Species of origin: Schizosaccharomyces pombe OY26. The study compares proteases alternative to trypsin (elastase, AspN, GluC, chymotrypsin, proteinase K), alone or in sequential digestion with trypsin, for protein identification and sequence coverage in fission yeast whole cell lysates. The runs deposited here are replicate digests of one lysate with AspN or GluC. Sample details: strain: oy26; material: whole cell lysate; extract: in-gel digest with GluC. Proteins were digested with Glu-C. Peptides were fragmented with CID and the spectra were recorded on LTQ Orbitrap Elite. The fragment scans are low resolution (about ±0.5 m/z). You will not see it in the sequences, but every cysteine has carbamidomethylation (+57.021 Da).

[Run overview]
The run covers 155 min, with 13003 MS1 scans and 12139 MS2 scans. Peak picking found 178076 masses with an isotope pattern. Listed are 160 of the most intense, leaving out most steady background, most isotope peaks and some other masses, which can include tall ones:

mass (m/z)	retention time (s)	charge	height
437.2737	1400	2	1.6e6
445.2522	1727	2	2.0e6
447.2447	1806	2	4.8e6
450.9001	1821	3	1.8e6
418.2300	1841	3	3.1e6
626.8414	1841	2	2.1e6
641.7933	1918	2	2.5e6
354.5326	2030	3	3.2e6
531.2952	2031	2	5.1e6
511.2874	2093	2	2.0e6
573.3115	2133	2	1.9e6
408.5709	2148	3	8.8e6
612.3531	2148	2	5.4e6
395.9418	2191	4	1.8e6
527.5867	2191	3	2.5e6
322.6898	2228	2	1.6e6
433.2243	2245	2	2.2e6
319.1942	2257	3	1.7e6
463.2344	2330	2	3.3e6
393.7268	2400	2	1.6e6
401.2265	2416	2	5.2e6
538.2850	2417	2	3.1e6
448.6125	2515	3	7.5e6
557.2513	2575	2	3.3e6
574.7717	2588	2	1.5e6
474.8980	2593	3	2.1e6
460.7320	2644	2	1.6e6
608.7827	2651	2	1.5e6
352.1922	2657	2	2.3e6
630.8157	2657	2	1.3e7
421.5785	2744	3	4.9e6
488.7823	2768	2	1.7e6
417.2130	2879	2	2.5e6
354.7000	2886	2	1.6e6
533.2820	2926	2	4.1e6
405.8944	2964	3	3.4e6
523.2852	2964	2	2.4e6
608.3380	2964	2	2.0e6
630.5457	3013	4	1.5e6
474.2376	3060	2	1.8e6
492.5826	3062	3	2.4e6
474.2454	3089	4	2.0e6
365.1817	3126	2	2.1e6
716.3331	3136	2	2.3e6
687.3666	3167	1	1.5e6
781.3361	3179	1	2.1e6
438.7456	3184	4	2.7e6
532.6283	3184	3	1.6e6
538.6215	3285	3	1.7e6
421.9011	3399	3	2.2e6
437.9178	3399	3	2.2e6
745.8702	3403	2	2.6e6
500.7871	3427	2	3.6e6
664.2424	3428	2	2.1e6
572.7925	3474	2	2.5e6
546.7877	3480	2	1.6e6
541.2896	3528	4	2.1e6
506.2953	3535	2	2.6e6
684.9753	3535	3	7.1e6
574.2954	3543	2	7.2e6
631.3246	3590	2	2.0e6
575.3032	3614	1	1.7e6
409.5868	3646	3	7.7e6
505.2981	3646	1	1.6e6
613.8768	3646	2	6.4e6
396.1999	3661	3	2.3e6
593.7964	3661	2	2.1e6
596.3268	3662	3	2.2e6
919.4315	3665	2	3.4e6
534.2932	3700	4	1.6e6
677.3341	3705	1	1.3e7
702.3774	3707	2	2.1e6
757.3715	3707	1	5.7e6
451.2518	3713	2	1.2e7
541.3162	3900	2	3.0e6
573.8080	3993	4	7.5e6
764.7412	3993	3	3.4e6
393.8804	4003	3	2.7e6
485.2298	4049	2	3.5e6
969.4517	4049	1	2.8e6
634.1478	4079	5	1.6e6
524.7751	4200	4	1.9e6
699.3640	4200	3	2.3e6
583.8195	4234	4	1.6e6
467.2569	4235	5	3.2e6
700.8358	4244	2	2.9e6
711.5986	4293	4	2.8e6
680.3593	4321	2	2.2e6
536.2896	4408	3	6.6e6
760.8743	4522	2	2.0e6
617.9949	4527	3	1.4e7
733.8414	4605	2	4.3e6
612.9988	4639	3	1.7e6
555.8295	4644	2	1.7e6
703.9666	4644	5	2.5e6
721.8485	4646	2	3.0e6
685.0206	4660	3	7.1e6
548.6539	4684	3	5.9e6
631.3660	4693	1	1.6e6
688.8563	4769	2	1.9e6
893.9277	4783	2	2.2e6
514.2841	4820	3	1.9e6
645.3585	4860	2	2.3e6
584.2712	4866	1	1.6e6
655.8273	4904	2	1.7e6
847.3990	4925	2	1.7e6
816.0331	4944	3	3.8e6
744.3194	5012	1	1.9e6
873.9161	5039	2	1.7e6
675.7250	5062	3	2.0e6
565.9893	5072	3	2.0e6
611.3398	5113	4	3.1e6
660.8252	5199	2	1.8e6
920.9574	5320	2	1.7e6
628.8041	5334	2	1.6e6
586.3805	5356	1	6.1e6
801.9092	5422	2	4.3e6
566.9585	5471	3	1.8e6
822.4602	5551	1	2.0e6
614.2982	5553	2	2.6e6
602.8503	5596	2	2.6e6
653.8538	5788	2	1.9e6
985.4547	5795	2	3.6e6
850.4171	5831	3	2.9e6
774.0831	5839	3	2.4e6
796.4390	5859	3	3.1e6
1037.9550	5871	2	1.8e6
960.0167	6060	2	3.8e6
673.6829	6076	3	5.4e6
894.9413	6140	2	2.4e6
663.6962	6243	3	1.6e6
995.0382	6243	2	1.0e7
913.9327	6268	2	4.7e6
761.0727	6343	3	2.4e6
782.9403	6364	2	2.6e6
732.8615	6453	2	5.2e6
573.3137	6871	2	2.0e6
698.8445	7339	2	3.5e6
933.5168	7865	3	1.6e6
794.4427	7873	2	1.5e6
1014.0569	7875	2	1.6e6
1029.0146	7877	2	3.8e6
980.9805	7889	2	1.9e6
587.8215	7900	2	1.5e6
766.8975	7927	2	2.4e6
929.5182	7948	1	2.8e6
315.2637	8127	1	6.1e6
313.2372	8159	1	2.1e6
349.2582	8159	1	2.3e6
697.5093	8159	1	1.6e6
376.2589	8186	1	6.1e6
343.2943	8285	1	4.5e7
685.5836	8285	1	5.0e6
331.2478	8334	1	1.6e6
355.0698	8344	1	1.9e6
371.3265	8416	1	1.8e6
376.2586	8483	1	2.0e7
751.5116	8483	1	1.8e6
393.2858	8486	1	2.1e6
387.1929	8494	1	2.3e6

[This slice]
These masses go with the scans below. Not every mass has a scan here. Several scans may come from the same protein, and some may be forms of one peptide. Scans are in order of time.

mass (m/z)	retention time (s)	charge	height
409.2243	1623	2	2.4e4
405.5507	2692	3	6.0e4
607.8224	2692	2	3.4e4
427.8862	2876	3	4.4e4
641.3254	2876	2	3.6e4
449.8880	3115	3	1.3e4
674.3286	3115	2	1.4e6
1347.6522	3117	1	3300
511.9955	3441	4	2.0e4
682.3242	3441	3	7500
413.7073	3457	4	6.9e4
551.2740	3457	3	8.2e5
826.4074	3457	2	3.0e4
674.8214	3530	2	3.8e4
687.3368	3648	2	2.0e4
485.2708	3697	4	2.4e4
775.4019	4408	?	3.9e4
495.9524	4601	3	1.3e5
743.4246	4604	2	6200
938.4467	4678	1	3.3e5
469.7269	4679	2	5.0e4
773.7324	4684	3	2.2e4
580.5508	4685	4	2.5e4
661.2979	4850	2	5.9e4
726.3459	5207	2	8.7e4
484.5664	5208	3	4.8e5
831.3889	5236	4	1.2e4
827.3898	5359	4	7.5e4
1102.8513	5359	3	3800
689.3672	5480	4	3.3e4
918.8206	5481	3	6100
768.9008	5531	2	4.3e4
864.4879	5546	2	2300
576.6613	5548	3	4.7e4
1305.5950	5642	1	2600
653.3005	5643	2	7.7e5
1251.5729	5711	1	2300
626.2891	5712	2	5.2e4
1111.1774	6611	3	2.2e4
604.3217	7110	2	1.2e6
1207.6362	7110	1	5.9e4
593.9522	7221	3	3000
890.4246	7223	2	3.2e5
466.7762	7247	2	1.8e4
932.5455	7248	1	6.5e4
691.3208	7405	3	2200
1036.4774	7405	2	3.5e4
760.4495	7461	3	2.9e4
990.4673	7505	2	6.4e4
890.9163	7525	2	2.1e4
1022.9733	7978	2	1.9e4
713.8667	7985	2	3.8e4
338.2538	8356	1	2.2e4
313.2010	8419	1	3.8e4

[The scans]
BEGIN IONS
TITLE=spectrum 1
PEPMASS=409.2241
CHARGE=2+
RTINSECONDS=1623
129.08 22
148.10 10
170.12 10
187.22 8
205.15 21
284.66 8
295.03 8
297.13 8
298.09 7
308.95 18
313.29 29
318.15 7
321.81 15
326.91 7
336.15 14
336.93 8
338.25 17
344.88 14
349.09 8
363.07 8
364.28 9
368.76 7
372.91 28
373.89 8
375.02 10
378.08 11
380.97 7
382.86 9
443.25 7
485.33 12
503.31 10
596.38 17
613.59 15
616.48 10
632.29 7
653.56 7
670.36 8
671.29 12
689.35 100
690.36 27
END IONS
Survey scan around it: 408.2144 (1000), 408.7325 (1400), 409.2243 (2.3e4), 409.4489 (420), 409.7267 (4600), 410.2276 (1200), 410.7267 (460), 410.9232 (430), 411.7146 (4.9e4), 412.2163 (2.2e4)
Interpreted peaks: 148.10 (y1), 205.15 (y2), 297.13 (b3-H2O), 318.15 (y3), 443.25 (b4), 485.33 (y5-H2O), 503.31 (y5), 596.38 (b6-NH3), 632.29 (y6), 670.36 (b7), 689.35 (y7), 690.36 (y7 13C)
Likeliest peptide: KGEKGLGE 0.99
From: Ubiquitin-conjugating enzyme spm2 (spm2, O74983)

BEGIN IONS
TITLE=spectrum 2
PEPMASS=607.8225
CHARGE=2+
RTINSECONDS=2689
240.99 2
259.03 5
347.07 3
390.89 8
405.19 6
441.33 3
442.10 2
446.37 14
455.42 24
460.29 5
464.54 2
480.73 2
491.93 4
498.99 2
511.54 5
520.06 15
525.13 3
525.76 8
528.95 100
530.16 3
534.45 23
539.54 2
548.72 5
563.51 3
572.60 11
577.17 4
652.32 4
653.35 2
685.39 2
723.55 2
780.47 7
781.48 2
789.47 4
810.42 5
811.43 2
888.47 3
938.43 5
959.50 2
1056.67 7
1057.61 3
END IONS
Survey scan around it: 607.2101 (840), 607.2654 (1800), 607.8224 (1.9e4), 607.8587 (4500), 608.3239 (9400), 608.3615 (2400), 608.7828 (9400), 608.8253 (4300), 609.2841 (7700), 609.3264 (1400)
Interpreted peaks: 259.03 (y2-H2O), 405.19 (y3), 520.06 (y4), 528.95 (y9^2), 534.45 (b10^2), 572.60 (y10^2), 789.47 (y6), 810.42 (b8), 811.43 (b8 13C), 888.47 (y7), 938.43 (b9), 959.50 (y8), 1056.67 (y9), 1057.61 (y9 13C)
Likeliest peptide: ASPAVRLDKEE 0.99
From: Phenylalanine--tRNA ligase alpha subunit (frs2, O42870)

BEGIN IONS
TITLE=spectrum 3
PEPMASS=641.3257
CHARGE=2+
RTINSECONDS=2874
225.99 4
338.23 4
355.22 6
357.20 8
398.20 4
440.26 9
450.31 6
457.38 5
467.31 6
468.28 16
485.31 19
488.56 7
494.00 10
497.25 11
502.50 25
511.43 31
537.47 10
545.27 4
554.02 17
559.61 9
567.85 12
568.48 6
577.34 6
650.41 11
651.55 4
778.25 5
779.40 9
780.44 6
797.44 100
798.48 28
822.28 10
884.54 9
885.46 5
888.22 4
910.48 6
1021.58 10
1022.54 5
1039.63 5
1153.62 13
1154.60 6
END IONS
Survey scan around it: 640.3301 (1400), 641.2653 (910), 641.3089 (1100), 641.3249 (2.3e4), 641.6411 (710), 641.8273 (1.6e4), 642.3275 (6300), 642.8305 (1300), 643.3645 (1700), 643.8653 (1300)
Interpreted peaks: 355.22 (b3-NH3), 398.20 (y3), 457.38 (a4), 468.28 (b4-NH3), 485.31 (y4 or b4), 502.50 (b9-H2O^2), 511.43 (b9^2 or y9-H2O^2), 567.85 (b10^2), 577.34 (y10^2), 779.40 (y7-H2O or b7-H2O), 797.44 (y7), 798.48 (y7 13C), 884.54 (b8), 885.46 (b8 13C), 910.48 (y8), 1021.58 (b9), 1039.63 (y9), 1153.62 (y10), 1154.60 (y10 13C)
Likeliest peptide: KNEIPNTSHLE 0.99
From: Phenylalanine--tRNA ligase alpha subunit (frs2, O42870)

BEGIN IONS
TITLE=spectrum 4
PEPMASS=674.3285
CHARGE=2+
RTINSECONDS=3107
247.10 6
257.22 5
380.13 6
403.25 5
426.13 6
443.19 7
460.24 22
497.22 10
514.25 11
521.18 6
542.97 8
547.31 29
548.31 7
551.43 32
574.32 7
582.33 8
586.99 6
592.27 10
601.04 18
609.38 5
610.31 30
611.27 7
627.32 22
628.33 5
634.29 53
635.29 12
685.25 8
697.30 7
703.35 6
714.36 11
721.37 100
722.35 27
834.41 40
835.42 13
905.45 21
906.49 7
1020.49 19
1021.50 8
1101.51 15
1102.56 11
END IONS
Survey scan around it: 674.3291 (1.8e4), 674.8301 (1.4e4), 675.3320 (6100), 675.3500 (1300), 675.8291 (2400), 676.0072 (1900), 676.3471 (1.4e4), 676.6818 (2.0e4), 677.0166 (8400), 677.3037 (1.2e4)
Interpreted peaks: 247.10 (y2), 257.22 (b3), 403.25 (y3), 426.13 (b5-NH3), 460.24 (y4), 497.22 (b6-NH3), 514.25 (b6), 547.31 (y5), 548.31 (y5 13C), 551.43 (b12^2), 601.04 (b13^2), 609.38 (b7-H2O), 610.31 (b7-NH3), 611.27 (b7-NH3 13C), 627.32 (b7), 628.33 (b7 13C), 634.29 (y6), 635.29 (y6 13C), 697.30 (b8-NH3), 703.35 (y7-H2O), 714.36 (b8), 721.37 (y7), 722.35 (y7 13C), 834.41 (y8), 835.42 (y8 13C), 905.45 (y9), 906.49 (y9 13C), 1020.49 (y10), 1021.50 (y10 13C), 1101.51 (b12), 1102.56 (b12 13C)
Likeliest peptide: AANADALSSSGRVE 0.99
From: Acid phosphatase (pho1, P08091)

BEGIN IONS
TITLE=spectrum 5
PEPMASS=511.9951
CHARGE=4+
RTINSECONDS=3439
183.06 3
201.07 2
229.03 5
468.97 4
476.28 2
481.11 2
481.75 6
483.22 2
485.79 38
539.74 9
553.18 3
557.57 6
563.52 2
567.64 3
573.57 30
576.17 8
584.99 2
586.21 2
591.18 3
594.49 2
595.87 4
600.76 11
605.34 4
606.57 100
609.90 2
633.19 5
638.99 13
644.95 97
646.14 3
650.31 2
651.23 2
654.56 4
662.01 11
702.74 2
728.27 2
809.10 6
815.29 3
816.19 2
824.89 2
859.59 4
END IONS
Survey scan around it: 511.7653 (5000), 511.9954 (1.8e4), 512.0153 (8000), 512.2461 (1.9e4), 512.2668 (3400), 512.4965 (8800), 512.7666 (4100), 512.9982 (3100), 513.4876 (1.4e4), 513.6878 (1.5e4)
Interpreted peaks: 201.07 (a2), 229.03 (b2), 485.79 (b9-H2O^2), 539.74 (y15^3), 573.57 (y16^3), 600.76 (y17-NH3^3 or y17-H2O^3), 606.57 (y17^3 or b11-H2O^2), 638.99 (y18-NH3^3 or y18-H2O^3), 644.95 (y18^3), 702.74 (b13^2), 859.59 (y16^2)
Likeliest peptide: IDVTGMEKNNKSSGDALHE 0.99
From: Isocitrate dehydrogenase [NAD] subunit 1, mitochondrial (idh1, O13696)

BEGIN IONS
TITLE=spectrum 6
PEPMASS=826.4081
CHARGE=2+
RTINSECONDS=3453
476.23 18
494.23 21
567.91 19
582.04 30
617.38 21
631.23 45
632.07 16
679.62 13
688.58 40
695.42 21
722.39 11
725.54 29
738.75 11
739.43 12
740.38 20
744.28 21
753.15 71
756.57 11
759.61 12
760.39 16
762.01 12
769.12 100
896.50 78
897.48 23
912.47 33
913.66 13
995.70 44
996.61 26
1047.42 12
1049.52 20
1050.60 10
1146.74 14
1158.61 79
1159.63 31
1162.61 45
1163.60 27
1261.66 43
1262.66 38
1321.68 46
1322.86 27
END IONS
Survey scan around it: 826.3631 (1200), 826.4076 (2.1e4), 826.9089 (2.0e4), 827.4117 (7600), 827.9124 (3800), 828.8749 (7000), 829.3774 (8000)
Interpreted peaks: 476.23 (b4-H2O), 494.23 (b4), 582.04 (b9^2), 688.58 (b11^2), 722.39 (y6-H2O), 725.54 (y11^2), 739.43 (b6-NH3), 740.38 (y6), 753.15 (b12^2), 769.12 (y12^2), 896.50 (y7), 897.48 (y7 13C), 912.47 (b7), 913.66 (b7 13C), 995.70 (y8), 996.61 (y8 13C), 1049.52 (b8), 1050.60 (b8 13C), 1158.61 (y9), 1159.63 (y9 13C), 1162.61 (b9), 1163.60 (b9 13C), 1261.66 (b10), 1262.66 (b10 13C), 1321.68 (y10), 1322.86 (y10 13C)
Likeliest peptide: DSKYYVRHLVNEE 0.99
From: Acid phosphatase (pho1, P08091)

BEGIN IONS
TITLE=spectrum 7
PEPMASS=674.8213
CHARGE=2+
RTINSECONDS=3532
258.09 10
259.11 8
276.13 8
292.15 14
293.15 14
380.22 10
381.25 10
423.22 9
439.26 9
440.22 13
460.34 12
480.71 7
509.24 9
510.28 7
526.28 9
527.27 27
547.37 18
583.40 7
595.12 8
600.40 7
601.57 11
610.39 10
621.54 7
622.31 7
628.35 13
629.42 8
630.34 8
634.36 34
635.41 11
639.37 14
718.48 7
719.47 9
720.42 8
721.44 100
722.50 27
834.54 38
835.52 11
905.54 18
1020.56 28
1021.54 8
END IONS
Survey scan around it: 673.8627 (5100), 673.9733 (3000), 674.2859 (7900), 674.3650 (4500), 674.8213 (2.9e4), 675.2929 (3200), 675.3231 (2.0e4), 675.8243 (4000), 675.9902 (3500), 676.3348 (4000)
Relative to scan 4, this peptide measures about 0.99 Da heavier. Recurring here: that scan's y4, y5, y6, y7, y8, y9 and y10.
Interpreted peaks: 258.09 (b3), 460.34 (y4), 547.37 (y5), 600.40 (a7), 601.57 (b13^2), 610.39 (b7-H2O), 628.35 (b7), 634.36 (y6), 635.41 (y6 13C), 639.37 (y13^2), 721.44 (y7), 722.50 (y7 13C), 834.54 (y8), 835.52 (y8 13C), 905.54 (y9), 1020.56 (y10), 1021.54 (y10 13C)
Likeliest peptide: AAN[Deamidated]ADALSSSGRVE 0.95
From: Acid phosphatase (pho1, P08091)

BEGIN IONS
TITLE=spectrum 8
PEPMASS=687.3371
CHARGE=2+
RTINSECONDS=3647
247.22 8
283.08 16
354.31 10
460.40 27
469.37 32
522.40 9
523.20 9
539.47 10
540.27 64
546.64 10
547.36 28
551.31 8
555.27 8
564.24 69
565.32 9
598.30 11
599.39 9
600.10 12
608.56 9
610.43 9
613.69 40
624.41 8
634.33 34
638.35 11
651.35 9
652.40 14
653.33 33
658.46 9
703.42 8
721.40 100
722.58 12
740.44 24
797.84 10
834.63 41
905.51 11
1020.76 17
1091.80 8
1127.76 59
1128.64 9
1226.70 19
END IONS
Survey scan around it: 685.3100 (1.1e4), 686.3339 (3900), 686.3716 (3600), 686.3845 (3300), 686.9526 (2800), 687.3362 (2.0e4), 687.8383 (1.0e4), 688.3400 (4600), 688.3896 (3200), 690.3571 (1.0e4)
Compared with scan 4, the neutral mass is about 26.02 Da heavier. The peaks in common include scan 4's y2, y4, y5, y6, y7, y8, y9 and y10. Moved by the same mass: that scan's b3 to 283.08, b6 to 540.27, b7 to 653.33, b8 to 740.44, b12 to 1127.76.
Interpreted peaks: 247.22 (y2), 283.08 (b3), 354.31 (b4), 460.40 (y4), 469.37 (b5), 522.40 (b6-H2O), 523.20 (b6-NH3), 540.27 (b6), 546.64 (y11^2), 547.36 (y5), 564.24 (b12^2), 634.33 (y6), 653.33 (b7), 703.42 (y7-H2O), 721.40 (y7), 722.58 (y7 13C), 740.44 (b8), 834.63 (y8), 905.51 (y9), 1020.76 (y10), 1091.80 (y11), 1127.76 (b12), 1128.64 (b12 13C), 1226.70 (b13)
Likeliest peptide: [Delta:H(2)C(2)]-AANADALSSSGRVE 0.90
From: Acid phosphatase (pho1, P08091)

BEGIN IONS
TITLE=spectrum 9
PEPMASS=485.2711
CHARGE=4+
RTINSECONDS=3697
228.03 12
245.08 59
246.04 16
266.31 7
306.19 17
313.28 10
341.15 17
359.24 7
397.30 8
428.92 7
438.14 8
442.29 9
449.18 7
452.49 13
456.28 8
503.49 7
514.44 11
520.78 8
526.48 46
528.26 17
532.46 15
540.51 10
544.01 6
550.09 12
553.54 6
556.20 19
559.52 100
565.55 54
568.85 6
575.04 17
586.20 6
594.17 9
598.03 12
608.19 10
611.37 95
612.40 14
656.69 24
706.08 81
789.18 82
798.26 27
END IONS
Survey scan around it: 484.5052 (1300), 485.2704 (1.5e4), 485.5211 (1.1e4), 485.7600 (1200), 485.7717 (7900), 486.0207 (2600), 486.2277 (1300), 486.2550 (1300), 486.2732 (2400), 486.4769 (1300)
Interpreted peaks: none made
Likeliest peptide: no peptide assigned

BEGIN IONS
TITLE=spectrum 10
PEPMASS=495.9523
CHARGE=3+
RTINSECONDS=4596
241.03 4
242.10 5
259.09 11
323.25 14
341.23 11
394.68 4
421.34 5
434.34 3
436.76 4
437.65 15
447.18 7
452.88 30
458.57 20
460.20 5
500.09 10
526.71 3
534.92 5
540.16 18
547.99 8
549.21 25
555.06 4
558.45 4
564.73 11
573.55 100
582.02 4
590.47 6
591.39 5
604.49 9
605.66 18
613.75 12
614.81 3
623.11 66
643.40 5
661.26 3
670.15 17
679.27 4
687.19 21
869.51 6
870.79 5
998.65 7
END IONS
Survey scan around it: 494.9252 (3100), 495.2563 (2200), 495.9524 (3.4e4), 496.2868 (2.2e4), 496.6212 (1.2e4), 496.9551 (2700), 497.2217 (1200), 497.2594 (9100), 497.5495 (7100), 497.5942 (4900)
Interpreted peaks: 242.10 (b2), 259.09 (y2-H2O), 323.25 (b3-H2O), 341.23 (b3), 421.34 (b4-NH3), 437.65 (y7-H2O^2), 458.57 (y11^3), 549.21 (b9^2), 573.55 (y9^2), 605.66 (b10^2), 623.11 (y10^2), 670.15 (b11^2), 687.19 (y11^2)
Likeliest peptide: [Acetyl]-AKVPRNFKLLEE 0.99
From: Ubiquitin-conjugating enzyme spm2 (spm2, O74983)

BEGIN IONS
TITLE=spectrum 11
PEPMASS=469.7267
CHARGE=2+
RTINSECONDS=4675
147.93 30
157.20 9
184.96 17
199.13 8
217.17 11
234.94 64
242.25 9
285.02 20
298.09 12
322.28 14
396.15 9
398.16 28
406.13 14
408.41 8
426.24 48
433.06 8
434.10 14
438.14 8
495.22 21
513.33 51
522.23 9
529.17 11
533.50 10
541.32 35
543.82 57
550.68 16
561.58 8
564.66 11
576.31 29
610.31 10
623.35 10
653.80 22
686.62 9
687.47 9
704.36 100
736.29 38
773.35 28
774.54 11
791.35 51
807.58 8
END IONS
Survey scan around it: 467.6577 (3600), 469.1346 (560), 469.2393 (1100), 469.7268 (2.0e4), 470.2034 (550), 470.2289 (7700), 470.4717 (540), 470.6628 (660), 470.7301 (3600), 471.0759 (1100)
Interpreted peaks: 147.93 (y1), 157.20 (a2), 184.96 (b2), 234.94 (y2), 298.09 (b3), 398.16 (y3), 408.41 (b4-H2O), 426.24 (b4), 495.22 (y4-H2O), 513.33 (y4), 541.32 (b5), 704.36 (b6), 773.35 (b7-H2O), 774.54 (b7-H2O 13C), 791.35 (b7), 807.58 (y7-H2O)
Likeliest peptide: IALQDYSE 0.99
From: Acid phosphatase (pho1, P08091)

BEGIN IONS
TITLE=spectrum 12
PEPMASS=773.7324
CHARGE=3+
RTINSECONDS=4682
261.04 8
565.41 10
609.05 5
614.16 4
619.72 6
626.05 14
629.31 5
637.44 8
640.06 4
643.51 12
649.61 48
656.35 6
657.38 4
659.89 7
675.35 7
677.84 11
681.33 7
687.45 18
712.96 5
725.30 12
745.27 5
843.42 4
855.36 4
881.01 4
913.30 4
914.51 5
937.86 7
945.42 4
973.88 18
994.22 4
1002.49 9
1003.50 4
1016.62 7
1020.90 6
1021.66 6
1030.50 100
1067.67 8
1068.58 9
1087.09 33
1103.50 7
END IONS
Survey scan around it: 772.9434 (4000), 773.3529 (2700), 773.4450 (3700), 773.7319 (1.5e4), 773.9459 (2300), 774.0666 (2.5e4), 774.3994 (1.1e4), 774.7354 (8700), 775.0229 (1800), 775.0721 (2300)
Interpreted peaks: 261.04 (y2), 565.41 (b12^2), 609.05 (b13^2), 626.05 (b19^3), 629.31 (b6), 643.51 (b20-H2O^3), 649.61 (b20^3), 687.45 (b21^3 or b15^2), 745.27 (b16^2), 914.51 (b9), 937.86 (b19^2), 945.42 (y8), 973.88 (b20^2), 1002.49 (y9), 1003.50 (y9 13C), 1030.50 (b21^2), 1067.67 (y21^2), 1103.50 (y10)
Likeliest peptide: GKTLTKDLGGSASTGDFTHAILE 0.99
From: Isocitrate dehydrogenase [NAD] subunit 1, mitochondrial (idh1, O13696)

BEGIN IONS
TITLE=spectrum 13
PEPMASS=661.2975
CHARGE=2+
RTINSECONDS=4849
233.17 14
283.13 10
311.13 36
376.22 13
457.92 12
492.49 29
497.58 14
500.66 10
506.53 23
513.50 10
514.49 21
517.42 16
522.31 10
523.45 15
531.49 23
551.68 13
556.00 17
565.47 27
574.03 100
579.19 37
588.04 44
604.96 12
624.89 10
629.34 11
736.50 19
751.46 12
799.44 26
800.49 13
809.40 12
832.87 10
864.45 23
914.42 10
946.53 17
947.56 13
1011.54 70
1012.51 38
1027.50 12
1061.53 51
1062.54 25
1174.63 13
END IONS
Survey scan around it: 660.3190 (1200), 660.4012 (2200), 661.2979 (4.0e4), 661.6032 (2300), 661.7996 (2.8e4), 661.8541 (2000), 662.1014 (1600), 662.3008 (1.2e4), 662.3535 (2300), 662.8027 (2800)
Interpreted peaks: 233.17 (a2), 311.13 (y2), 376.22 (b3), 506.53 (b8^2), 522.31 (y8-H2O^2), 531.49 (y8^2), 588.04 (b9^2), 604.96 (y9^2), 736.50 (b6), 799.44 (y6), 800.49 (y6 13C), 864.45 (b7), 946.53 (y7), 1011.54 (b8), 1012.51 (b8 13C), 1061.53 (y8), 1062.54 (y8 13C), 1174.63 (b9)
Likeliest peptide: LFDM[Oxidation]GRQFYE 0.99
From: Acid phosphatase (pho1, P08091)

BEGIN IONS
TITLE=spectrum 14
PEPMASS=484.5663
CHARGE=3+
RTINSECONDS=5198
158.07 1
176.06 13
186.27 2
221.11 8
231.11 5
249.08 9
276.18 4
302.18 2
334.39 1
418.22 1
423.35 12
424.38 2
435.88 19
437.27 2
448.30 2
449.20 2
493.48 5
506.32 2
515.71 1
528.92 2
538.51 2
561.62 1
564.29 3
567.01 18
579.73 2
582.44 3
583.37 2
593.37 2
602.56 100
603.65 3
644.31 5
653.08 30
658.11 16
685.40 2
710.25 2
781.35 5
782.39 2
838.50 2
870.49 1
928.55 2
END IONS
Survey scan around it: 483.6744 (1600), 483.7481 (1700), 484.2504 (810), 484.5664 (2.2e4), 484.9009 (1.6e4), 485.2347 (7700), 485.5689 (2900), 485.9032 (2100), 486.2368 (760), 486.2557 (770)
Interpreted peaks: 221.11 (a2), 231.11 (b2-H2O), 249.08 (b2), 276.18 (y2), 302.18 (b3-H2O), 423.35 (y3), 424.38 (y3 13C), 493.48 (y8^2), 564.29 (b5-H2O), 567.01 (y9^2), 582.44 (b5), 593.37 (y10-H2O^2), 602.56 (y10^2), 653.08 (y11^2 or b11^2), 685.40 (y5), 870.49 (y7)
Likeliest peptide: FTAFDGKFDFKE 0.99
From: Acid phosphatase (pho1, P08091)

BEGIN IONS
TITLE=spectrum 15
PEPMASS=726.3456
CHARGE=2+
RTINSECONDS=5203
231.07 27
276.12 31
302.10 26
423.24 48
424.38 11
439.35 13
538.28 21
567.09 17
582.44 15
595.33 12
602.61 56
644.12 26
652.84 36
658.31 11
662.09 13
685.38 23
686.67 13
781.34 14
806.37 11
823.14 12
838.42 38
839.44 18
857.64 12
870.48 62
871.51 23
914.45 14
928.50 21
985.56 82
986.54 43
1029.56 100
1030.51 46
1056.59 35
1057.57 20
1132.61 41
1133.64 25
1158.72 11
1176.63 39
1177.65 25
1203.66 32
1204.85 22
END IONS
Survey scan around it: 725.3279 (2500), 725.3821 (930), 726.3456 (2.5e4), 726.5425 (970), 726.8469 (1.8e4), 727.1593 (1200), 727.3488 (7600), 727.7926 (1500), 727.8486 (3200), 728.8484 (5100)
Same neutral mass as scan 14, at another charge and at about the same time. The peaks in common include scan 14's b5, y2, y3, y5, y7, y9^2 and y10^2.
Interpreted peaks: 231.07 (b2-H2O), 276.12 (y2), 302.10 (b3-H2O), 423.24 (y3), 424.38 (y3 13C), 439.35 (a4), 538.28 (y4), 567.09 (y9^2), 582.44 (b5), 602.61 (y10^2), 652.84 (y11^2 or b11^2), 685.38 (y5), 870.48 (y7), 871.51 (y7 13C), 914.45 (b8), 985.56 (y8), 986.54 (y8 13C), 1029.56 (b9), 1030.51 (b9 13C), 1132.61 (y9), 1133.64 (y9 13C), 1176.63 (b10), 1177.65 (b10 13C), 1203.66 (y10), 1204.85 (y10 13C)
Likeliest peptide: FTAFDGKFDFKE 0.99
From: Acid phosphatase (pho1, P08091)

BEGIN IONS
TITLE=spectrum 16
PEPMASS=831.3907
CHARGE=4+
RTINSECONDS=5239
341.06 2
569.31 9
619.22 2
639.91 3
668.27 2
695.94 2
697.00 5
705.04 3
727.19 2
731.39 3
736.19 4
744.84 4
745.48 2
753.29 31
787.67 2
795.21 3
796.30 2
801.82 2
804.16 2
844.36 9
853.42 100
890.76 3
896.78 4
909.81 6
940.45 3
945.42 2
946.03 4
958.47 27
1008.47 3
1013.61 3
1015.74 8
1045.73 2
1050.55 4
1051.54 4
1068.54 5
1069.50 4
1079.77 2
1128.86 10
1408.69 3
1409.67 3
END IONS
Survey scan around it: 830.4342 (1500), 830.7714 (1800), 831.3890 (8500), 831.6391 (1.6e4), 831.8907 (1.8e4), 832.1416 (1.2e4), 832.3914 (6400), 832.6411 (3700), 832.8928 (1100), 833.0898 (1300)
Interpreted peaks: 569.31 (y15^3), 668.27 (y6), 753.29 (b14^2), 844.36 (y15-H2O^2 or y15-NH3^2), 909.81 (y16^2), 1050.55 (b10-H2O), 1051.54 (b10-NH3), 1068.54 (b10), 1069.50 (b10 13C), 1079.77 (y19^2), 1128.86 (y10), 1408.69 (b13), 1409.67 (b13 13C)
Likeliest peptide: TALGFFTDNTPENPLPTSYQVHSHSM[Oxidation]KASE 0.90
From: Acid phosphatase (pho1, P08091)

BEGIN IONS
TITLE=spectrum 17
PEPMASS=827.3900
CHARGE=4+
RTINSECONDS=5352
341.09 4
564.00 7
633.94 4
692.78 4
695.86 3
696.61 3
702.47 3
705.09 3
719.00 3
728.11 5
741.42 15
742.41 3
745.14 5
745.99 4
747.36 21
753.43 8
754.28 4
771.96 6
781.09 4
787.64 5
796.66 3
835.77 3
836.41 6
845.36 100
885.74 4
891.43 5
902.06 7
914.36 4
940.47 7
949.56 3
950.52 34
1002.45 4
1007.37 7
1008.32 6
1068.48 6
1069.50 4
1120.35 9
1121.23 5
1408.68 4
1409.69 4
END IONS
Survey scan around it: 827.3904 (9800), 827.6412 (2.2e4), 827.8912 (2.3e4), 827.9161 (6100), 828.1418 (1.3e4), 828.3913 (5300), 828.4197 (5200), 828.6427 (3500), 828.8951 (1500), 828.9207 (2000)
Interpreted peaks: 702.47 (y12^2), 741.42 (y20-H2O^3 or y20-NH3^3), 747.36 (y20^3), 845.36 (y15^2), 1068.48 (b10), 1069.50 (b10 13C), 1120.35 (y20^2), 1408.68 (b13), 1409.69 (b13 13C)
Likeliest peptide: TALGFFTDNTPENPLPTSYQVHSHSMKASE 0.90
From: Acid phosphatase (pho1, P08091)

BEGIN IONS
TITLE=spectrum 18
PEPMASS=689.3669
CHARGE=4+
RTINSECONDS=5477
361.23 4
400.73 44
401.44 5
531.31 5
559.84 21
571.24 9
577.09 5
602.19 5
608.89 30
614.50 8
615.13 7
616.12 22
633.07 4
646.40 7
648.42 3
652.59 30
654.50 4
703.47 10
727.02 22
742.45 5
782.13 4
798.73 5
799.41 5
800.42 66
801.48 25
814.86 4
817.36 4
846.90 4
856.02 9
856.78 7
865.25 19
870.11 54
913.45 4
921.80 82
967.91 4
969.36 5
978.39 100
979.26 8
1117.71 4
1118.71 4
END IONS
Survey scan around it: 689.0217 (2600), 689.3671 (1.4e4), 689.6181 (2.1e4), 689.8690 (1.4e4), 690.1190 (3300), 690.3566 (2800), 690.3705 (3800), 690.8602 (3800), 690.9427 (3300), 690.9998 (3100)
Interpreted peaks: 361.23 (y3), 400.73 (y8^2), 531.31 (y5), 571.24 (b16-H2O^3), 646.40 (y6), 652.59 (b18^3), 703.47 (y7), 800.42 (y8), 801.48 (y8 13C), 856.02 (b16-H2O^2), 865.25 (b16^2), 870.11 (b25^3), 913.45 (y9), 921.80 (b17^2), 978.39 (b18^2), 1117.71 (y21^2)
Likeliest peptide: SSAFQPLKYGGKYTVTLIPGDGIGRE 0.90
From: Isocitrate dehydrogenase [NAD] subunit 1, mitochondrial (idh1, O13696)

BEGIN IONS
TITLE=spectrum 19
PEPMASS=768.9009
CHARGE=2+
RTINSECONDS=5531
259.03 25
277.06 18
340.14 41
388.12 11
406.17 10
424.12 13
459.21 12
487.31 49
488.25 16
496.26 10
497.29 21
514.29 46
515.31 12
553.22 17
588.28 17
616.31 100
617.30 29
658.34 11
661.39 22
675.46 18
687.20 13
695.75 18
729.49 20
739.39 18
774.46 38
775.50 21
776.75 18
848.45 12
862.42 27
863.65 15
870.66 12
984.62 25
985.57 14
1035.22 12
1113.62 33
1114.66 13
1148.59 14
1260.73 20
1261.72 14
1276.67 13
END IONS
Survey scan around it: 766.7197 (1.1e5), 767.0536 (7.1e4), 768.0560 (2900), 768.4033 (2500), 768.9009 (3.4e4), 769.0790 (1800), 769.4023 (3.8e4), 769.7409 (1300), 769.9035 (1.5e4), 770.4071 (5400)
Interpreted peaks: 259.03 (y2-H2O), 277.06 (y2), 406.17 (y3-H2O), 424.12 (y3), 553.22 (y4), 658.34 (b6-NH3), 675.46 (b6), 774.46 (b7), 775.50 (b7 13C), 862.42 (y7), 984.62 (b9), 985.57 (b9 13C), 1113.62 (b10), 1114.66 (b10 13C), 1148.59 (y10), 1260.73 (b11), 1261.72 (b11 13C), 1276.67 (y11)
Likeliest peptide: IFKTANVPIEFEE 0.99
From: Isocitrate dehydrogenase [NAD] subunit 1, mitochondrial (idh1, O13696)

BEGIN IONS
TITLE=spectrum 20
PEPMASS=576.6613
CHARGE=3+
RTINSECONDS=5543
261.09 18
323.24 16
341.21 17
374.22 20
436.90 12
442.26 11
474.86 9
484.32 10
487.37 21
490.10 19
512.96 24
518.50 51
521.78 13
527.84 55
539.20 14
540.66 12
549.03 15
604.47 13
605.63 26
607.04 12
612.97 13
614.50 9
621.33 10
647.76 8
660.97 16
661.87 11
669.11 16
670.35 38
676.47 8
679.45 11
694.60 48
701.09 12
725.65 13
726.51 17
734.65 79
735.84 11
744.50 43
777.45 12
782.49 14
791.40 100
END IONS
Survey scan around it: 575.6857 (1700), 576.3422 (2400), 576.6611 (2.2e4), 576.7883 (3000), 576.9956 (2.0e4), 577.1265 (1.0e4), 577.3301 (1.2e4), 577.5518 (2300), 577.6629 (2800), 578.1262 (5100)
Against scan 10, this peptide measures about 242.13 Da heavier. Recurring here: scan 10's b3, b9^2, b10^2 and b11^2. Shifted by that mass, divided by the ion's charge: that scan's y9^2 to 694.60 (y11^2 here).
Interpreted peaks: 261.09 (y2), 323.24 (b3-H2O), 341.21 (b3), 527.84 (b13^3), 549.03 (b9^2), 605.63 (b10^2), 670.35 (b11^2), 694.60 (y11^2), 734.65 (b12^2), 791.40 (b13^2)
Likeliest peptide: [Acetyl]-AKVPRNFKLLEELE 0.99
From: Ubiquitin-conjugating enzyme spm2 (spm2, O74983)

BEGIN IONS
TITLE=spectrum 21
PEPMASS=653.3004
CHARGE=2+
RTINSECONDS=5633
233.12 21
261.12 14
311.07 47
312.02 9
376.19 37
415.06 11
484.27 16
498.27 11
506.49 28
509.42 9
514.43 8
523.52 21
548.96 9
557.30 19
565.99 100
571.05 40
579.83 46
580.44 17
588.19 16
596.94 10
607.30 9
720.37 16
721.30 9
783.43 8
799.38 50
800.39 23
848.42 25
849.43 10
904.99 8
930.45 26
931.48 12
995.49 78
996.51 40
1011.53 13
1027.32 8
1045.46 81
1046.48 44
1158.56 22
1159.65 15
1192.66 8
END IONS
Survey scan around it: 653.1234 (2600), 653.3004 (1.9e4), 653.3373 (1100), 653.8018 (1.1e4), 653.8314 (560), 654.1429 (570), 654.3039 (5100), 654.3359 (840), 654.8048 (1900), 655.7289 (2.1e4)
Relative to scan 13, this peptide measures about 15.99 Da lighter. Shared peaks include scan 13's b3, y2 and y6. Moved by the same mass, divided by the ion's charge: scan 13's b6 to 720.37, b7 to 848.42, b8 to 995.49, b8^2 to 498.27, b9 to 1158.56.
Interpreted peaks: 233.12 (a2), 261.12 (b2), 311.07 (y2), 376.19 (b3), 498.27 (b8^2), 514.43 (y8-H2O^2), 523.52 (y8^2), 579.83 (b9^2), 596.94 (y9^2), 720.37 (b6), 721.30 (b6 13C), 799.38 (y6), 800.39 (y6 13C), 848.42 (b7), 849.43 (b7 13C), 930.45 (y7), 931.48 (y7 13C), 995.49 (b8), 996.51 (b8 13C), 1045.46 (y8), 1046.48 (y8 13C), 1158.56 (b9), 1159.65 (b9 13C), 1192.66 (y9)
Likeliest peptide: LFDMGRQFYE 0.99
From: Acid phosphatase (pho1, P08091)

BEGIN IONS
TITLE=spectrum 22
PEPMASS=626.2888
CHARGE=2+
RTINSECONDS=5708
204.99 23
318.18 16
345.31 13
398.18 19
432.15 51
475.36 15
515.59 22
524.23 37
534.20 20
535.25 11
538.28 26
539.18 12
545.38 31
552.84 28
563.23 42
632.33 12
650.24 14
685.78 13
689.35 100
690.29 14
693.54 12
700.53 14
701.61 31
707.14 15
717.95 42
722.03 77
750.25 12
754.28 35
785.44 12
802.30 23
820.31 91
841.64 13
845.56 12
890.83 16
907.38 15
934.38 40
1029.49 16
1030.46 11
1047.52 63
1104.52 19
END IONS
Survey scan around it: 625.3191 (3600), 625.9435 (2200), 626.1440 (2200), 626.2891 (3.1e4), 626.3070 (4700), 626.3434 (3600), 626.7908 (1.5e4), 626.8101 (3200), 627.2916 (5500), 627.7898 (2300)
Interpreted peaks: 204.99 (y2), 318.18 (y3), 432.15 (y4 or b4), 545.38 (y5), 563.23 (b5), 650.24 (b6), 689.35 (y7), 690.29 (y7 13C), 707.14 (b7), 802.30 (b8-H2O or y8-H2O), 820.31 (y8), 907.38 (y9), 934.38 (b9), 1029.49 (b10-H2O), 1047.52 (b10), 1104.52 (b11)
Likeliest peptide: ICASMSGLNIGE 0.99
From: Phenylalanine--tRNA ligase alpha subunit (frs2, O42870)

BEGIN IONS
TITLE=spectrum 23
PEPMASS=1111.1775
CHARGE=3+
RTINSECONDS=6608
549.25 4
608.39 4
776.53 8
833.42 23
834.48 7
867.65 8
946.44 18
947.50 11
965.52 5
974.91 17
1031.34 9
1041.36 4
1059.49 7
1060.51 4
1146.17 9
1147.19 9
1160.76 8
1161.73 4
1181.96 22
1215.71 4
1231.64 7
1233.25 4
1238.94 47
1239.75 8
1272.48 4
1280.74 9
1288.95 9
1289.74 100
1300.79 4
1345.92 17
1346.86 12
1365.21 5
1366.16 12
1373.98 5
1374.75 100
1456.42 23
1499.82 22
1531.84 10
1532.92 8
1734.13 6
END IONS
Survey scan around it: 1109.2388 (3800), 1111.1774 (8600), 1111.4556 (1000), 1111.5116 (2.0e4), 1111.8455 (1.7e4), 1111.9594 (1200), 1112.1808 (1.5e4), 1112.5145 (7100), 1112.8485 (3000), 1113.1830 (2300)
Interpreted peaks: 608.39 (y5), 776.53 (y7), 833.42 (y8), 867.65 (y16^2), 946.44 (y9), 947.50 (y9 13C), 974.91 (y18^2), 1031.34 (y19^2), 1041.36 (b10), 1059.49 (y10), 1060.51 (y10 13C), 1146.17 (y21^2), 1160.76 (y11), 1161.73 (y11 13C), 1181.96 (y22^2), 1231.64 (y12), 1238.94 (y23^2), 1288.95 (y24^2), 1345.92 (y25^2 or y13), 1365.21 (y26-H2O^2), 1531.84 (y14), 1532.92 (y14 13C), 1734.13 (y16)
Likeliest peptide: SSCSYGLTNADDITLSDWNATILGPAHSVHE 0.99
From: Ubiquitin-conjugating enzyme spm2 (spm2, O74983)

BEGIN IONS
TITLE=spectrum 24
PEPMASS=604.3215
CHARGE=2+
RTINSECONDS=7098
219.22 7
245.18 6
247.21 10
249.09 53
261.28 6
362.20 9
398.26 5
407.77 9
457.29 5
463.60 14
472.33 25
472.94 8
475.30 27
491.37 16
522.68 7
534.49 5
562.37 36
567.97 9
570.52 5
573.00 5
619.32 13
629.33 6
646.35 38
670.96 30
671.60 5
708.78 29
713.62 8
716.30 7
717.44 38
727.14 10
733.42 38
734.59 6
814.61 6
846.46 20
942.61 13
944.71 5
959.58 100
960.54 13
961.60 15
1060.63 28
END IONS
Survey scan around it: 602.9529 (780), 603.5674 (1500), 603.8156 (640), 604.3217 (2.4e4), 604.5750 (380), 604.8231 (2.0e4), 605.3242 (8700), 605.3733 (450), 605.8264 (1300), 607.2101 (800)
Interpreted peaks: 219.22 (a2), 247.21 (b2), 249.09 (y2), 362.20 (y3), 457.29 (y4-H2O), 475.30 (y4), 491.37 (b4), 562.37 (b5), 619.32 (b6), 629.33 (y6-NH3), 646.35 (y6), 716.30 (b7-NH3), 717.44 (y7), 733.42 (b7), 734.59 (b7 13C), 846.46 (b8), 942.61 (b9-NH3), 959.58 (b9), 960.54 (b9 13C), 961.60 (y9), 1060.63 (y10 or b10)
Likeliest peptide: FVPFAGNLITE 0.99
From: Acid phosphatase (pho1, P08091) (or a close relative)

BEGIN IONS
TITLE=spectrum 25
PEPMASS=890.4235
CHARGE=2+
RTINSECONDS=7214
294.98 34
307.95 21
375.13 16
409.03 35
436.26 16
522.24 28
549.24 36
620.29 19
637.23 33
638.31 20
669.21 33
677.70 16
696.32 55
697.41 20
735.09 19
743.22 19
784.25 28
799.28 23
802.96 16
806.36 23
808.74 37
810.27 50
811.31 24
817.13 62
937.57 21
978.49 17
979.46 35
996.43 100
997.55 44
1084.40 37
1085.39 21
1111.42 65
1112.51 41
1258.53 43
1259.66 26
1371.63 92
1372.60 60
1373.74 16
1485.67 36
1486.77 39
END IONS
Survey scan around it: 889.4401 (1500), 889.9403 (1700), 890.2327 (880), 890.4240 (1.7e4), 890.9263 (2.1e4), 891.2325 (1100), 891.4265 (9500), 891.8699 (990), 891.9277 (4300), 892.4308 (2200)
Interpreted peaks: 294.98 (y2), 307.95 (b2), 409.03 (y3), 436.26 (b3), 522.24 (y4), 549.24 (b4), 669.21 (y5), 696.32 (b5), 697.41 (b5 13C), 743.22 (b12^2), 784.25 (y6), 810.27 (b6), 811.31 (b6 13C), 817.13 (y13^2 or b13^2), 978.49 (b8-H2O), 996.43 (b8), 997.55 (b8 13C), 1084.40 (y9), 1085.39 (y9 13C), 1111.42 (b9), 1112.51 (b9 13C), 1258.53 (b10), 1259.66 (b10 13C), 1371.63 (b11), 1372.60 (b11 13C), 1485.67 (b12), 1486.77 (b12 13C)
Likeliest peptide: FCKLFNSVDFLNFE 0.99
From: Acid phosphatase (pho1, P08091)

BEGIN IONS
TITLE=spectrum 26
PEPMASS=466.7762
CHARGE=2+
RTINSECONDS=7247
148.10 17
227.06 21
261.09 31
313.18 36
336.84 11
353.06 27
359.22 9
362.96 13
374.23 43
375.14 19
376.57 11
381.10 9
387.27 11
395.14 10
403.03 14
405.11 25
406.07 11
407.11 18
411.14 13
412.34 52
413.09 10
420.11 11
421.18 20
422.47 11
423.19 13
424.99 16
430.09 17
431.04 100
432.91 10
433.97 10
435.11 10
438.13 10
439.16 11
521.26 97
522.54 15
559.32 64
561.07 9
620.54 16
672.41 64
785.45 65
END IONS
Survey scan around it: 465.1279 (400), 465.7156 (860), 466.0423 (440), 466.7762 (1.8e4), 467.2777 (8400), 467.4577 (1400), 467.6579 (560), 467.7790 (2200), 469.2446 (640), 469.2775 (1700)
Interpreted peaks: 148.10 (y1), 261.09 (y2), 313.18 (b3), 374.23 (y3), 395.14 (b4-NH3), 412.34 (b4), 521.26 (y4), 559.32 (b5), 672.41 (b6), 785.45 (b7)
Likeliest peptide: ALQVFLLE 0.99
From: Phenylalanine--tRNA ligase alpha subunit (frs2, O42870)

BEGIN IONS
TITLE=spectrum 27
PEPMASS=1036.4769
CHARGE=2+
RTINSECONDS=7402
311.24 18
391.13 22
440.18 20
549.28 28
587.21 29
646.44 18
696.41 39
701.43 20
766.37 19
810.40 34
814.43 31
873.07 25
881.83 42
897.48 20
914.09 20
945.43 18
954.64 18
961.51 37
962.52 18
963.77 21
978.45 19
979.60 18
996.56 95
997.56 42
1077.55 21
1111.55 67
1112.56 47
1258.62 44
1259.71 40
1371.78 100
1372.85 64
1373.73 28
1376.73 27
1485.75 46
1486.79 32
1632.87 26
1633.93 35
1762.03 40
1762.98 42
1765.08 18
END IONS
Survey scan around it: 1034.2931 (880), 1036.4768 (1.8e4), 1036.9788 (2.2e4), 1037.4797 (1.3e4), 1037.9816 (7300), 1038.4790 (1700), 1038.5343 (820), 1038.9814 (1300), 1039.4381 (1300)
Relative to scan 25, the neutral mass is about 292.11 Da heavier. Shared peaks include scan 25's b4, b5, b6, b8, b9, b10, b11 and b12. Moved by the same mass: scan 25's y2 to 587.21 (y4 here), y3 to 701.43 (y5 here), y4 to 814.43 (y6 here), y5 to 961.51 (y7 here), y9 to 1376.73 (y11 here).
Interpreted peaks: 311.24 (y2), 440.18 (y3), 549.28 (b4), 587.21 (y4), 696.41 (b5), 701.43 (y5), 810.40 (b6), 814.43 (y6), 897.48 (b7), 961.51 (y7), 962.52 (y7 13C), 978.45 (b8-H2O), 996.56 (b8), 997.56 (b8 13C), 1111.55 (b9), 1112.56 (b9 13C), 1258.62 (b10), 1259.71 (b10 13C), 1371.78 (b11), 1372.85 (b11 13C), 1376.73 (y11), 1485.75 (b12), 1486.79 (b12 13C), 1632.87 (b13), 1762.03 (b14), 1762.98 (b14 13C), 1765.08 (y14)
Likeliest peptide: FCKLFNSVDFLNFEYE 0.99
From: Acid phosphatase (pho1, P08091)

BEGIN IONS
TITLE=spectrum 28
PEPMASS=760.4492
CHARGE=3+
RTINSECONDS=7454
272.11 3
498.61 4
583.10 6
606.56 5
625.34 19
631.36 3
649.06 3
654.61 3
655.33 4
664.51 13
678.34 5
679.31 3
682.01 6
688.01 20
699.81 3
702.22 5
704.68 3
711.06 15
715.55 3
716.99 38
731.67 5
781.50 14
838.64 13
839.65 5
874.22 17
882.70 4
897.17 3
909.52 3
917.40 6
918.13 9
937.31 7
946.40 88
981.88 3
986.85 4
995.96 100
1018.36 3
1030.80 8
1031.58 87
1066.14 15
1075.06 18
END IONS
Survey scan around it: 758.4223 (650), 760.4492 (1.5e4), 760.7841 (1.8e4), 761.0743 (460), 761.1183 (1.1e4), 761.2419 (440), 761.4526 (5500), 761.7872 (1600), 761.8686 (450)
Interpreted peaks: none made
Likeliest peptide: unknown

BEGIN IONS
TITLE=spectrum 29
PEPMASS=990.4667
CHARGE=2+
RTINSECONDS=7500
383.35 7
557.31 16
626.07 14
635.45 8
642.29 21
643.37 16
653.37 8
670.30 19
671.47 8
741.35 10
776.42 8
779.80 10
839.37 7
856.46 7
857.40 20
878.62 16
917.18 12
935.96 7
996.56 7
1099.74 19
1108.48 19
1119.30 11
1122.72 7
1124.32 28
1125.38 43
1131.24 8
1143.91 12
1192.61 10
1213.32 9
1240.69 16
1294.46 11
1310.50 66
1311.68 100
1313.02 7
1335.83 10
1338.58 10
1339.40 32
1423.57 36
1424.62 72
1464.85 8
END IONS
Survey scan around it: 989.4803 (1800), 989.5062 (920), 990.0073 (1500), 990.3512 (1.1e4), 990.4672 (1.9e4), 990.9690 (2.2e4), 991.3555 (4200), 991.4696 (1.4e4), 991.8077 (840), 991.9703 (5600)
Interpreted peaks: 557.31 (b5), 642.29 (y6 or a6), 653.37 (b6-NH3), 670.30 (b6), 671.47 (b6 13C), 741.35 (y7), 839.37 (y8-NH3), 856.46 (y8), 1124.32 (b10), 1213.32 (y11), 1310.50 (y12), 1338.58 (b12), 1423.57 (y13), 1464.85 (b14-H2O)
Likeliest peptide: VNITELPDEIDVGSYMNA 0.90
From: ATP-dependent RNA helicase uap56 (uap56, O13792)

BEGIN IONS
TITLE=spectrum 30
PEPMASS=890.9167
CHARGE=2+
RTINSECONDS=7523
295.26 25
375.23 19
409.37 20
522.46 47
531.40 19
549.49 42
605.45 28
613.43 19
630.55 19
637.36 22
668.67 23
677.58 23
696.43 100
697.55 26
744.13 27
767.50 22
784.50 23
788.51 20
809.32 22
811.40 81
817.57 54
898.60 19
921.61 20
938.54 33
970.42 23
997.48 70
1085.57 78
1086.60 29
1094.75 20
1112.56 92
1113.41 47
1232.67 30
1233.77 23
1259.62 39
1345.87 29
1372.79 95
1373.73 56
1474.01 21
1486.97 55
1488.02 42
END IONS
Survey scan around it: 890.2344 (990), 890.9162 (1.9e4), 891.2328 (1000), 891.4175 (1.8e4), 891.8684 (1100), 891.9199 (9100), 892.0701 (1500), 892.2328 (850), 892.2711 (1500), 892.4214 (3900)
Against scan 25, this peptide measures about 0.99 Da heavier. Shared peaks include that scan's b4, b5, y2, y3, y4 and y6.
Interpreted peaks: 295.26 (y2), 409.37 (y3), 522.46 (y4), 531.40 (b4-H2O), 549.49 (b4), 630.55 (b10^2), 668.67 (a5), 696.43 (b5), 697.55 (b5 13C), 744.13 (b12^2), 767.50 (y6-NH3), 784.50 (y6), 811.40 (b6), 817.57 (y13^2 or b13^2), 898.60 (b7), 970.42 (y8), 997.48 (b8), 1085.57 (y9), 1086.60 (y9 13C), 1094.75 (b9-H2O), 1112.56 (b9), 1113.41 (b9 13C), 1232.67 (y10), 1233.77 (y10 13C), 1259.62 (b10), 1345.87 (y11), 1372.79 (b11), 1373.73 (b11 13C), 1474.01 (y12), 1486.97 (b12), 1488.02 (b12 13C)
Likeliest peptide: FCKLFN[Deamidated]SVDFLNFE 0.99
From: Acid phosphatase (pho1, P08091)

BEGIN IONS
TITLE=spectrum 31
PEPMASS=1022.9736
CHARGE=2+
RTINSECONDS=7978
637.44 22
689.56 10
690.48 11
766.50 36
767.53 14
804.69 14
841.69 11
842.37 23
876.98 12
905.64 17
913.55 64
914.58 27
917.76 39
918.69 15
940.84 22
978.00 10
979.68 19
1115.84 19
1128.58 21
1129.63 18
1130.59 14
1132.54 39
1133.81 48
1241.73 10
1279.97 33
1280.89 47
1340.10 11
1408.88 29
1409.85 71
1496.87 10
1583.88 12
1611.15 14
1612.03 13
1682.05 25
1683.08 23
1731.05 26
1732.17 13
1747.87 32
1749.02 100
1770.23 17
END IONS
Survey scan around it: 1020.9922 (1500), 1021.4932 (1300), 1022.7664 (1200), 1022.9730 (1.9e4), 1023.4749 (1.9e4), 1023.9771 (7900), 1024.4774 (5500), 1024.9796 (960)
Interpreted peaks: 637.44 (y6), 689.56 (b6), 766.50 (y7), 767.53 (y7 13C), 804.69 (b7), 913.55 (y8), 914.58 (y8 13C), 917.76 (b8), 918.69 (b8 13C), 1115.84 (b10-NH3), 1128.58 (y10), 1129.63 (y10 13C), 1241.73 (y11), 1279.97 (b11), 1408.88 (b12), 1682.05 (b15), 1683.08 (b15 13C), 1747.87 (y15)
Likeliest peptide: ALLPFFDLTNFESDASEE 0.99
From: Histidine biosynthesis bifunctional protein his7 (his7, O59667)

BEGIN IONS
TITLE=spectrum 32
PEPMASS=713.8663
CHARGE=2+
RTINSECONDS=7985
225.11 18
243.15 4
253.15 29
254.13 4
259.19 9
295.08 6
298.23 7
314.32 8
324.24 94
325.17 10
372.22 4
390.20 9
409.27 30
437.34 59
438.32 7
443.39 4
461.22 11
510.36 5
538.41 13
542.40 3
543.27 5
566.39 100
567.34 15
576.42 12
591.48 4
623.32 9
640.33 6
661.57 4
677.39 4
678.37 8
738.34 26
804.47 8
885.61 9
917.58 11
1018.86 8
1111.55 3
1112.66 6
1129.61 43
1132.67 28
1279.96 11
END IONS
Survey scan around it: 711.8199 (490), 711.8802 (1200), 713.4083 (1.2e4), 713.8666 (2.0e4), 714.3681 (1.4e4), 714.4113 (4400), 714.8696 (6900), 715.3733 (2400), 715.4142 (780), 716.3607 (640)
Relative to scan 31, this peptide measures about 618.21 Da lighter. Shared peaks include scan 31's b7 and b8. Shifted by that mass: scan 31's y8 to 295.08 (y2 here), y10 to 510.36 (y4 here), y11 to 623.32 (y5 here), y15 to 1129.61 (y9 here).
Interpreted peaks: 295.08 (y2), 298.23 (b3), 409.27 (y3), 510.36 (y4), 542.40 (b5), 623.32 (y5), 661.57 (a6), 738.34 (y6), 804.47 (b7), 885.61 (y7), 917.58 (b8), 1111.55 (y9-H2O), 1112.66 (y9-NH3), 1129.61 (y9), 1132.67 (b10)
Likeliest peptide: ALLPFFDLTNFE 0.99
From: Histidine biosynthesis bifunctional protein his7 (his7, O59667)

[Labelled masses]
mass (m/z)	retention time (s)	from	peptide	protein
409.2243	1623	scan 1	KGEKGLGE	spm2
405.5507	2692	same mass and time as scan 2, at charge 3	ASPAVRLDKEE	frs2
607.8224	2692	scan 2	ASPAVRLDKEE	frs2
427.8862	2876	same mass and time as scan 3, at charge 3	KNEIPNTSHLE	frs2
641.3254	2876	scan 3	KNEIPNTSHLE	frs2
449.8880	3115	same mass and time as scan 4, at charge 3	AANADALSSSGRVE	pho1
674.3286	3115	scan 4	AANADALSSSGRVE	pho1
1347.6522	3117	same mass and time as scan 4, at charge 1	AANADALSSSGRVE	pho1
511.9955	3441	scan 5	IDVTGMEKNNKSSGDALHE	idh1
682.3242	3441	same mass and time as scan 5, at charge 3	IDVTGMEKNNKSSGDALHE	idh1
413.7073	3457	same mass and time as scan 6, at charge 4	DSKYYVRHLVNEE	pho1
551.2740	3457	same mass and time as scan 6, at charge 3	DSKYYVRHLVNEE	pho1
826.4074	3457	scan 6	DSKYYVRHLVNEE	pho1
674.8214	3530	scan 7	AAN[Deamidated]ADALSSSGRVE	pho1
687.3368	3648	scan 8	[Delta:H(2)C(2)]-AANADALSSSGRVE	pho1
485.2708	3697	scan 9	unknown	-
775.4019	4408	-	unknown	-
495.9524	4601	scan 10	[Acetyl]-AKVPRNFKLLEE	spm2
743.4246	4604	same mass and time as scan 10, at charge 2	[Acetyl]-AKVPRNFKLLEE	spm2
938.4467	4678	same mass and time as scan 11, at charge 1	IALQDYSE	pho1
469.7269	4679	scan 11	IALQDYSE	pho1
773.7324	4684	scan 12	GKTLTKDLGGSASTGDFTHAILE	idh1
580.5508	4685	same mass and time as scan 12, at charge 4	GKTLTKDLGGSASTGDFTHAILE	idh1
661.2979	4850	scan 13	LFDM[Oxidation]GRQFYE	pho1
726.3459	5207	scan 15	FTAFDGKFDFKE	pho1
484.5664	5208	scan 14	FTAFDGKFDFKE	pho1
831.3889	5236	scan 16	TALGFFTDNTPENPLPTSYQVHSHSM[Oxidation]KASE	pho1
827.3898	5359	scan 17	TALGFFTDNTPENPLPTSYQVHSHSMKASE	pho1
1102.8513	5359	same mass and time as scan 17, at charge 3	TALGFFTDNTPENPLPTSYQVHSHSMKASE	pho1
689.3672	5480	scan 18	SSAFQPLKYGGKYTVTLIPGDGIGRE	idh1
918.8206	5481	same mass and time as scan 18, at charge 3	SSAFQPLKYGGKYTVTLIPGDGIGRE	idh1
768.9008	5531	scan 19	IFKTANVPIEFEE	idh1
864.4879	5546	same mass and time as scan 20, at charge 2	[Acetyl]-AKVPRNFKLLEELE	spm2
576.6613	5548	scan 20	[Acetyl]-AKVPRNFKLLEELE	spm2
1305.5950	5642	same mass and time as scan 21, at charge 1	LFDMGRQFYE	pho1
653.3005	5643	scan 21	LFDMGRQFYE	pho1
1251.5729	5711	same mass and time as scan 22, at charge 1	ICASMSGLNIGE	frs2
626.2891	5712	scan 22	ICASMSGLNIGE	frs2
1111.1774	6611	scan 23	SSCSYGLTNADDITLSDWNATILGPAHSVHE	spm2
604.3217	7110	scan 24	FVPFAGNLITE	pho1 (or a close relative)
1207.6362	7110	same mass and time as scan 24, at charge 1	FVPFAGNLITE	pho1 (or a close relative)
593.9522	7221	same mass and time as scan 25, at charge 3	FCKLFNSVDFLNFE	pho1
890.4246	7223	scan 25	FCKLFNSVDFLNFE	pho1
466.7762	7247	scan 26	ALQVFLLE	frs2
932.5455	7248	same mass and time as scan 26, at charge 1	ALQVFLLE	frs2
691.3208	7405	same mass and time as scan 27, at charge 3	FCKLFNSVDFLNFEYE	pho1
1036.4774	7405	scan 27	FCKLFNSVDFLNFEYE	pho1
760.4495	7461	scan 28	unknown	-
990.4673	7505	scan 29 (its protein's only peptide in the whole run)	VNITELPDEIDVGSYMNA	uap56 (rests on one peptide)
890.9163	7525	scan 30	FCKLFN[Deamidated]SVDFLNFE	pho1
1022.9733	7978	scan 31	ALLPFFDLTNFESDASEE	his7
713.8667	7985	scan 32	ALLPFFDLTNFE	his7
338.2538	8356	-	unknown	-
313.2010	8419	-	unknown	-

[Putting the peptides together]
- Scans 1, 10, 20 and 23: 4 peptides of Ubiquitin-conjugating enzyme spm2 (spm2, O74983). These scans cover residues 2-54 of its 139 residues.
- Scans 2, 3, 22 and 26: 4 peptides of Phenylalanine--tRNA ligase alpha subunit (frs2, O42870). These scans cover residues 6-13, 18-28, 85-96 and 489-499 of its 499 residues.
- Scans 4, 6, 7, 8, 11, 13, 14, 15, 16, 17, 21, 24, 25, 27 and 30: 9 peptides of Acid phosphatase (pho1, P08091). These scans cover residues 23-34, 121-144, 260-283, 339-379 and 385-397 of its 453 residues. 1 of the peptides could also come from a close relative.
- Scans 5, 12, 18 and 19: 4 peptides of Isocitrate dehydrogenase [NAD] subunit 1, mitochondrial (idh1, O13696). These scans cover residues 9-34, 42-73 and 329-351 of its 356 residues.
- Scans 31 and 32: 2 peptides of Histidine biosynthesis bifunctional protein his7 (his7, O59667). These scans cover residues 2-19 of its 417 residues.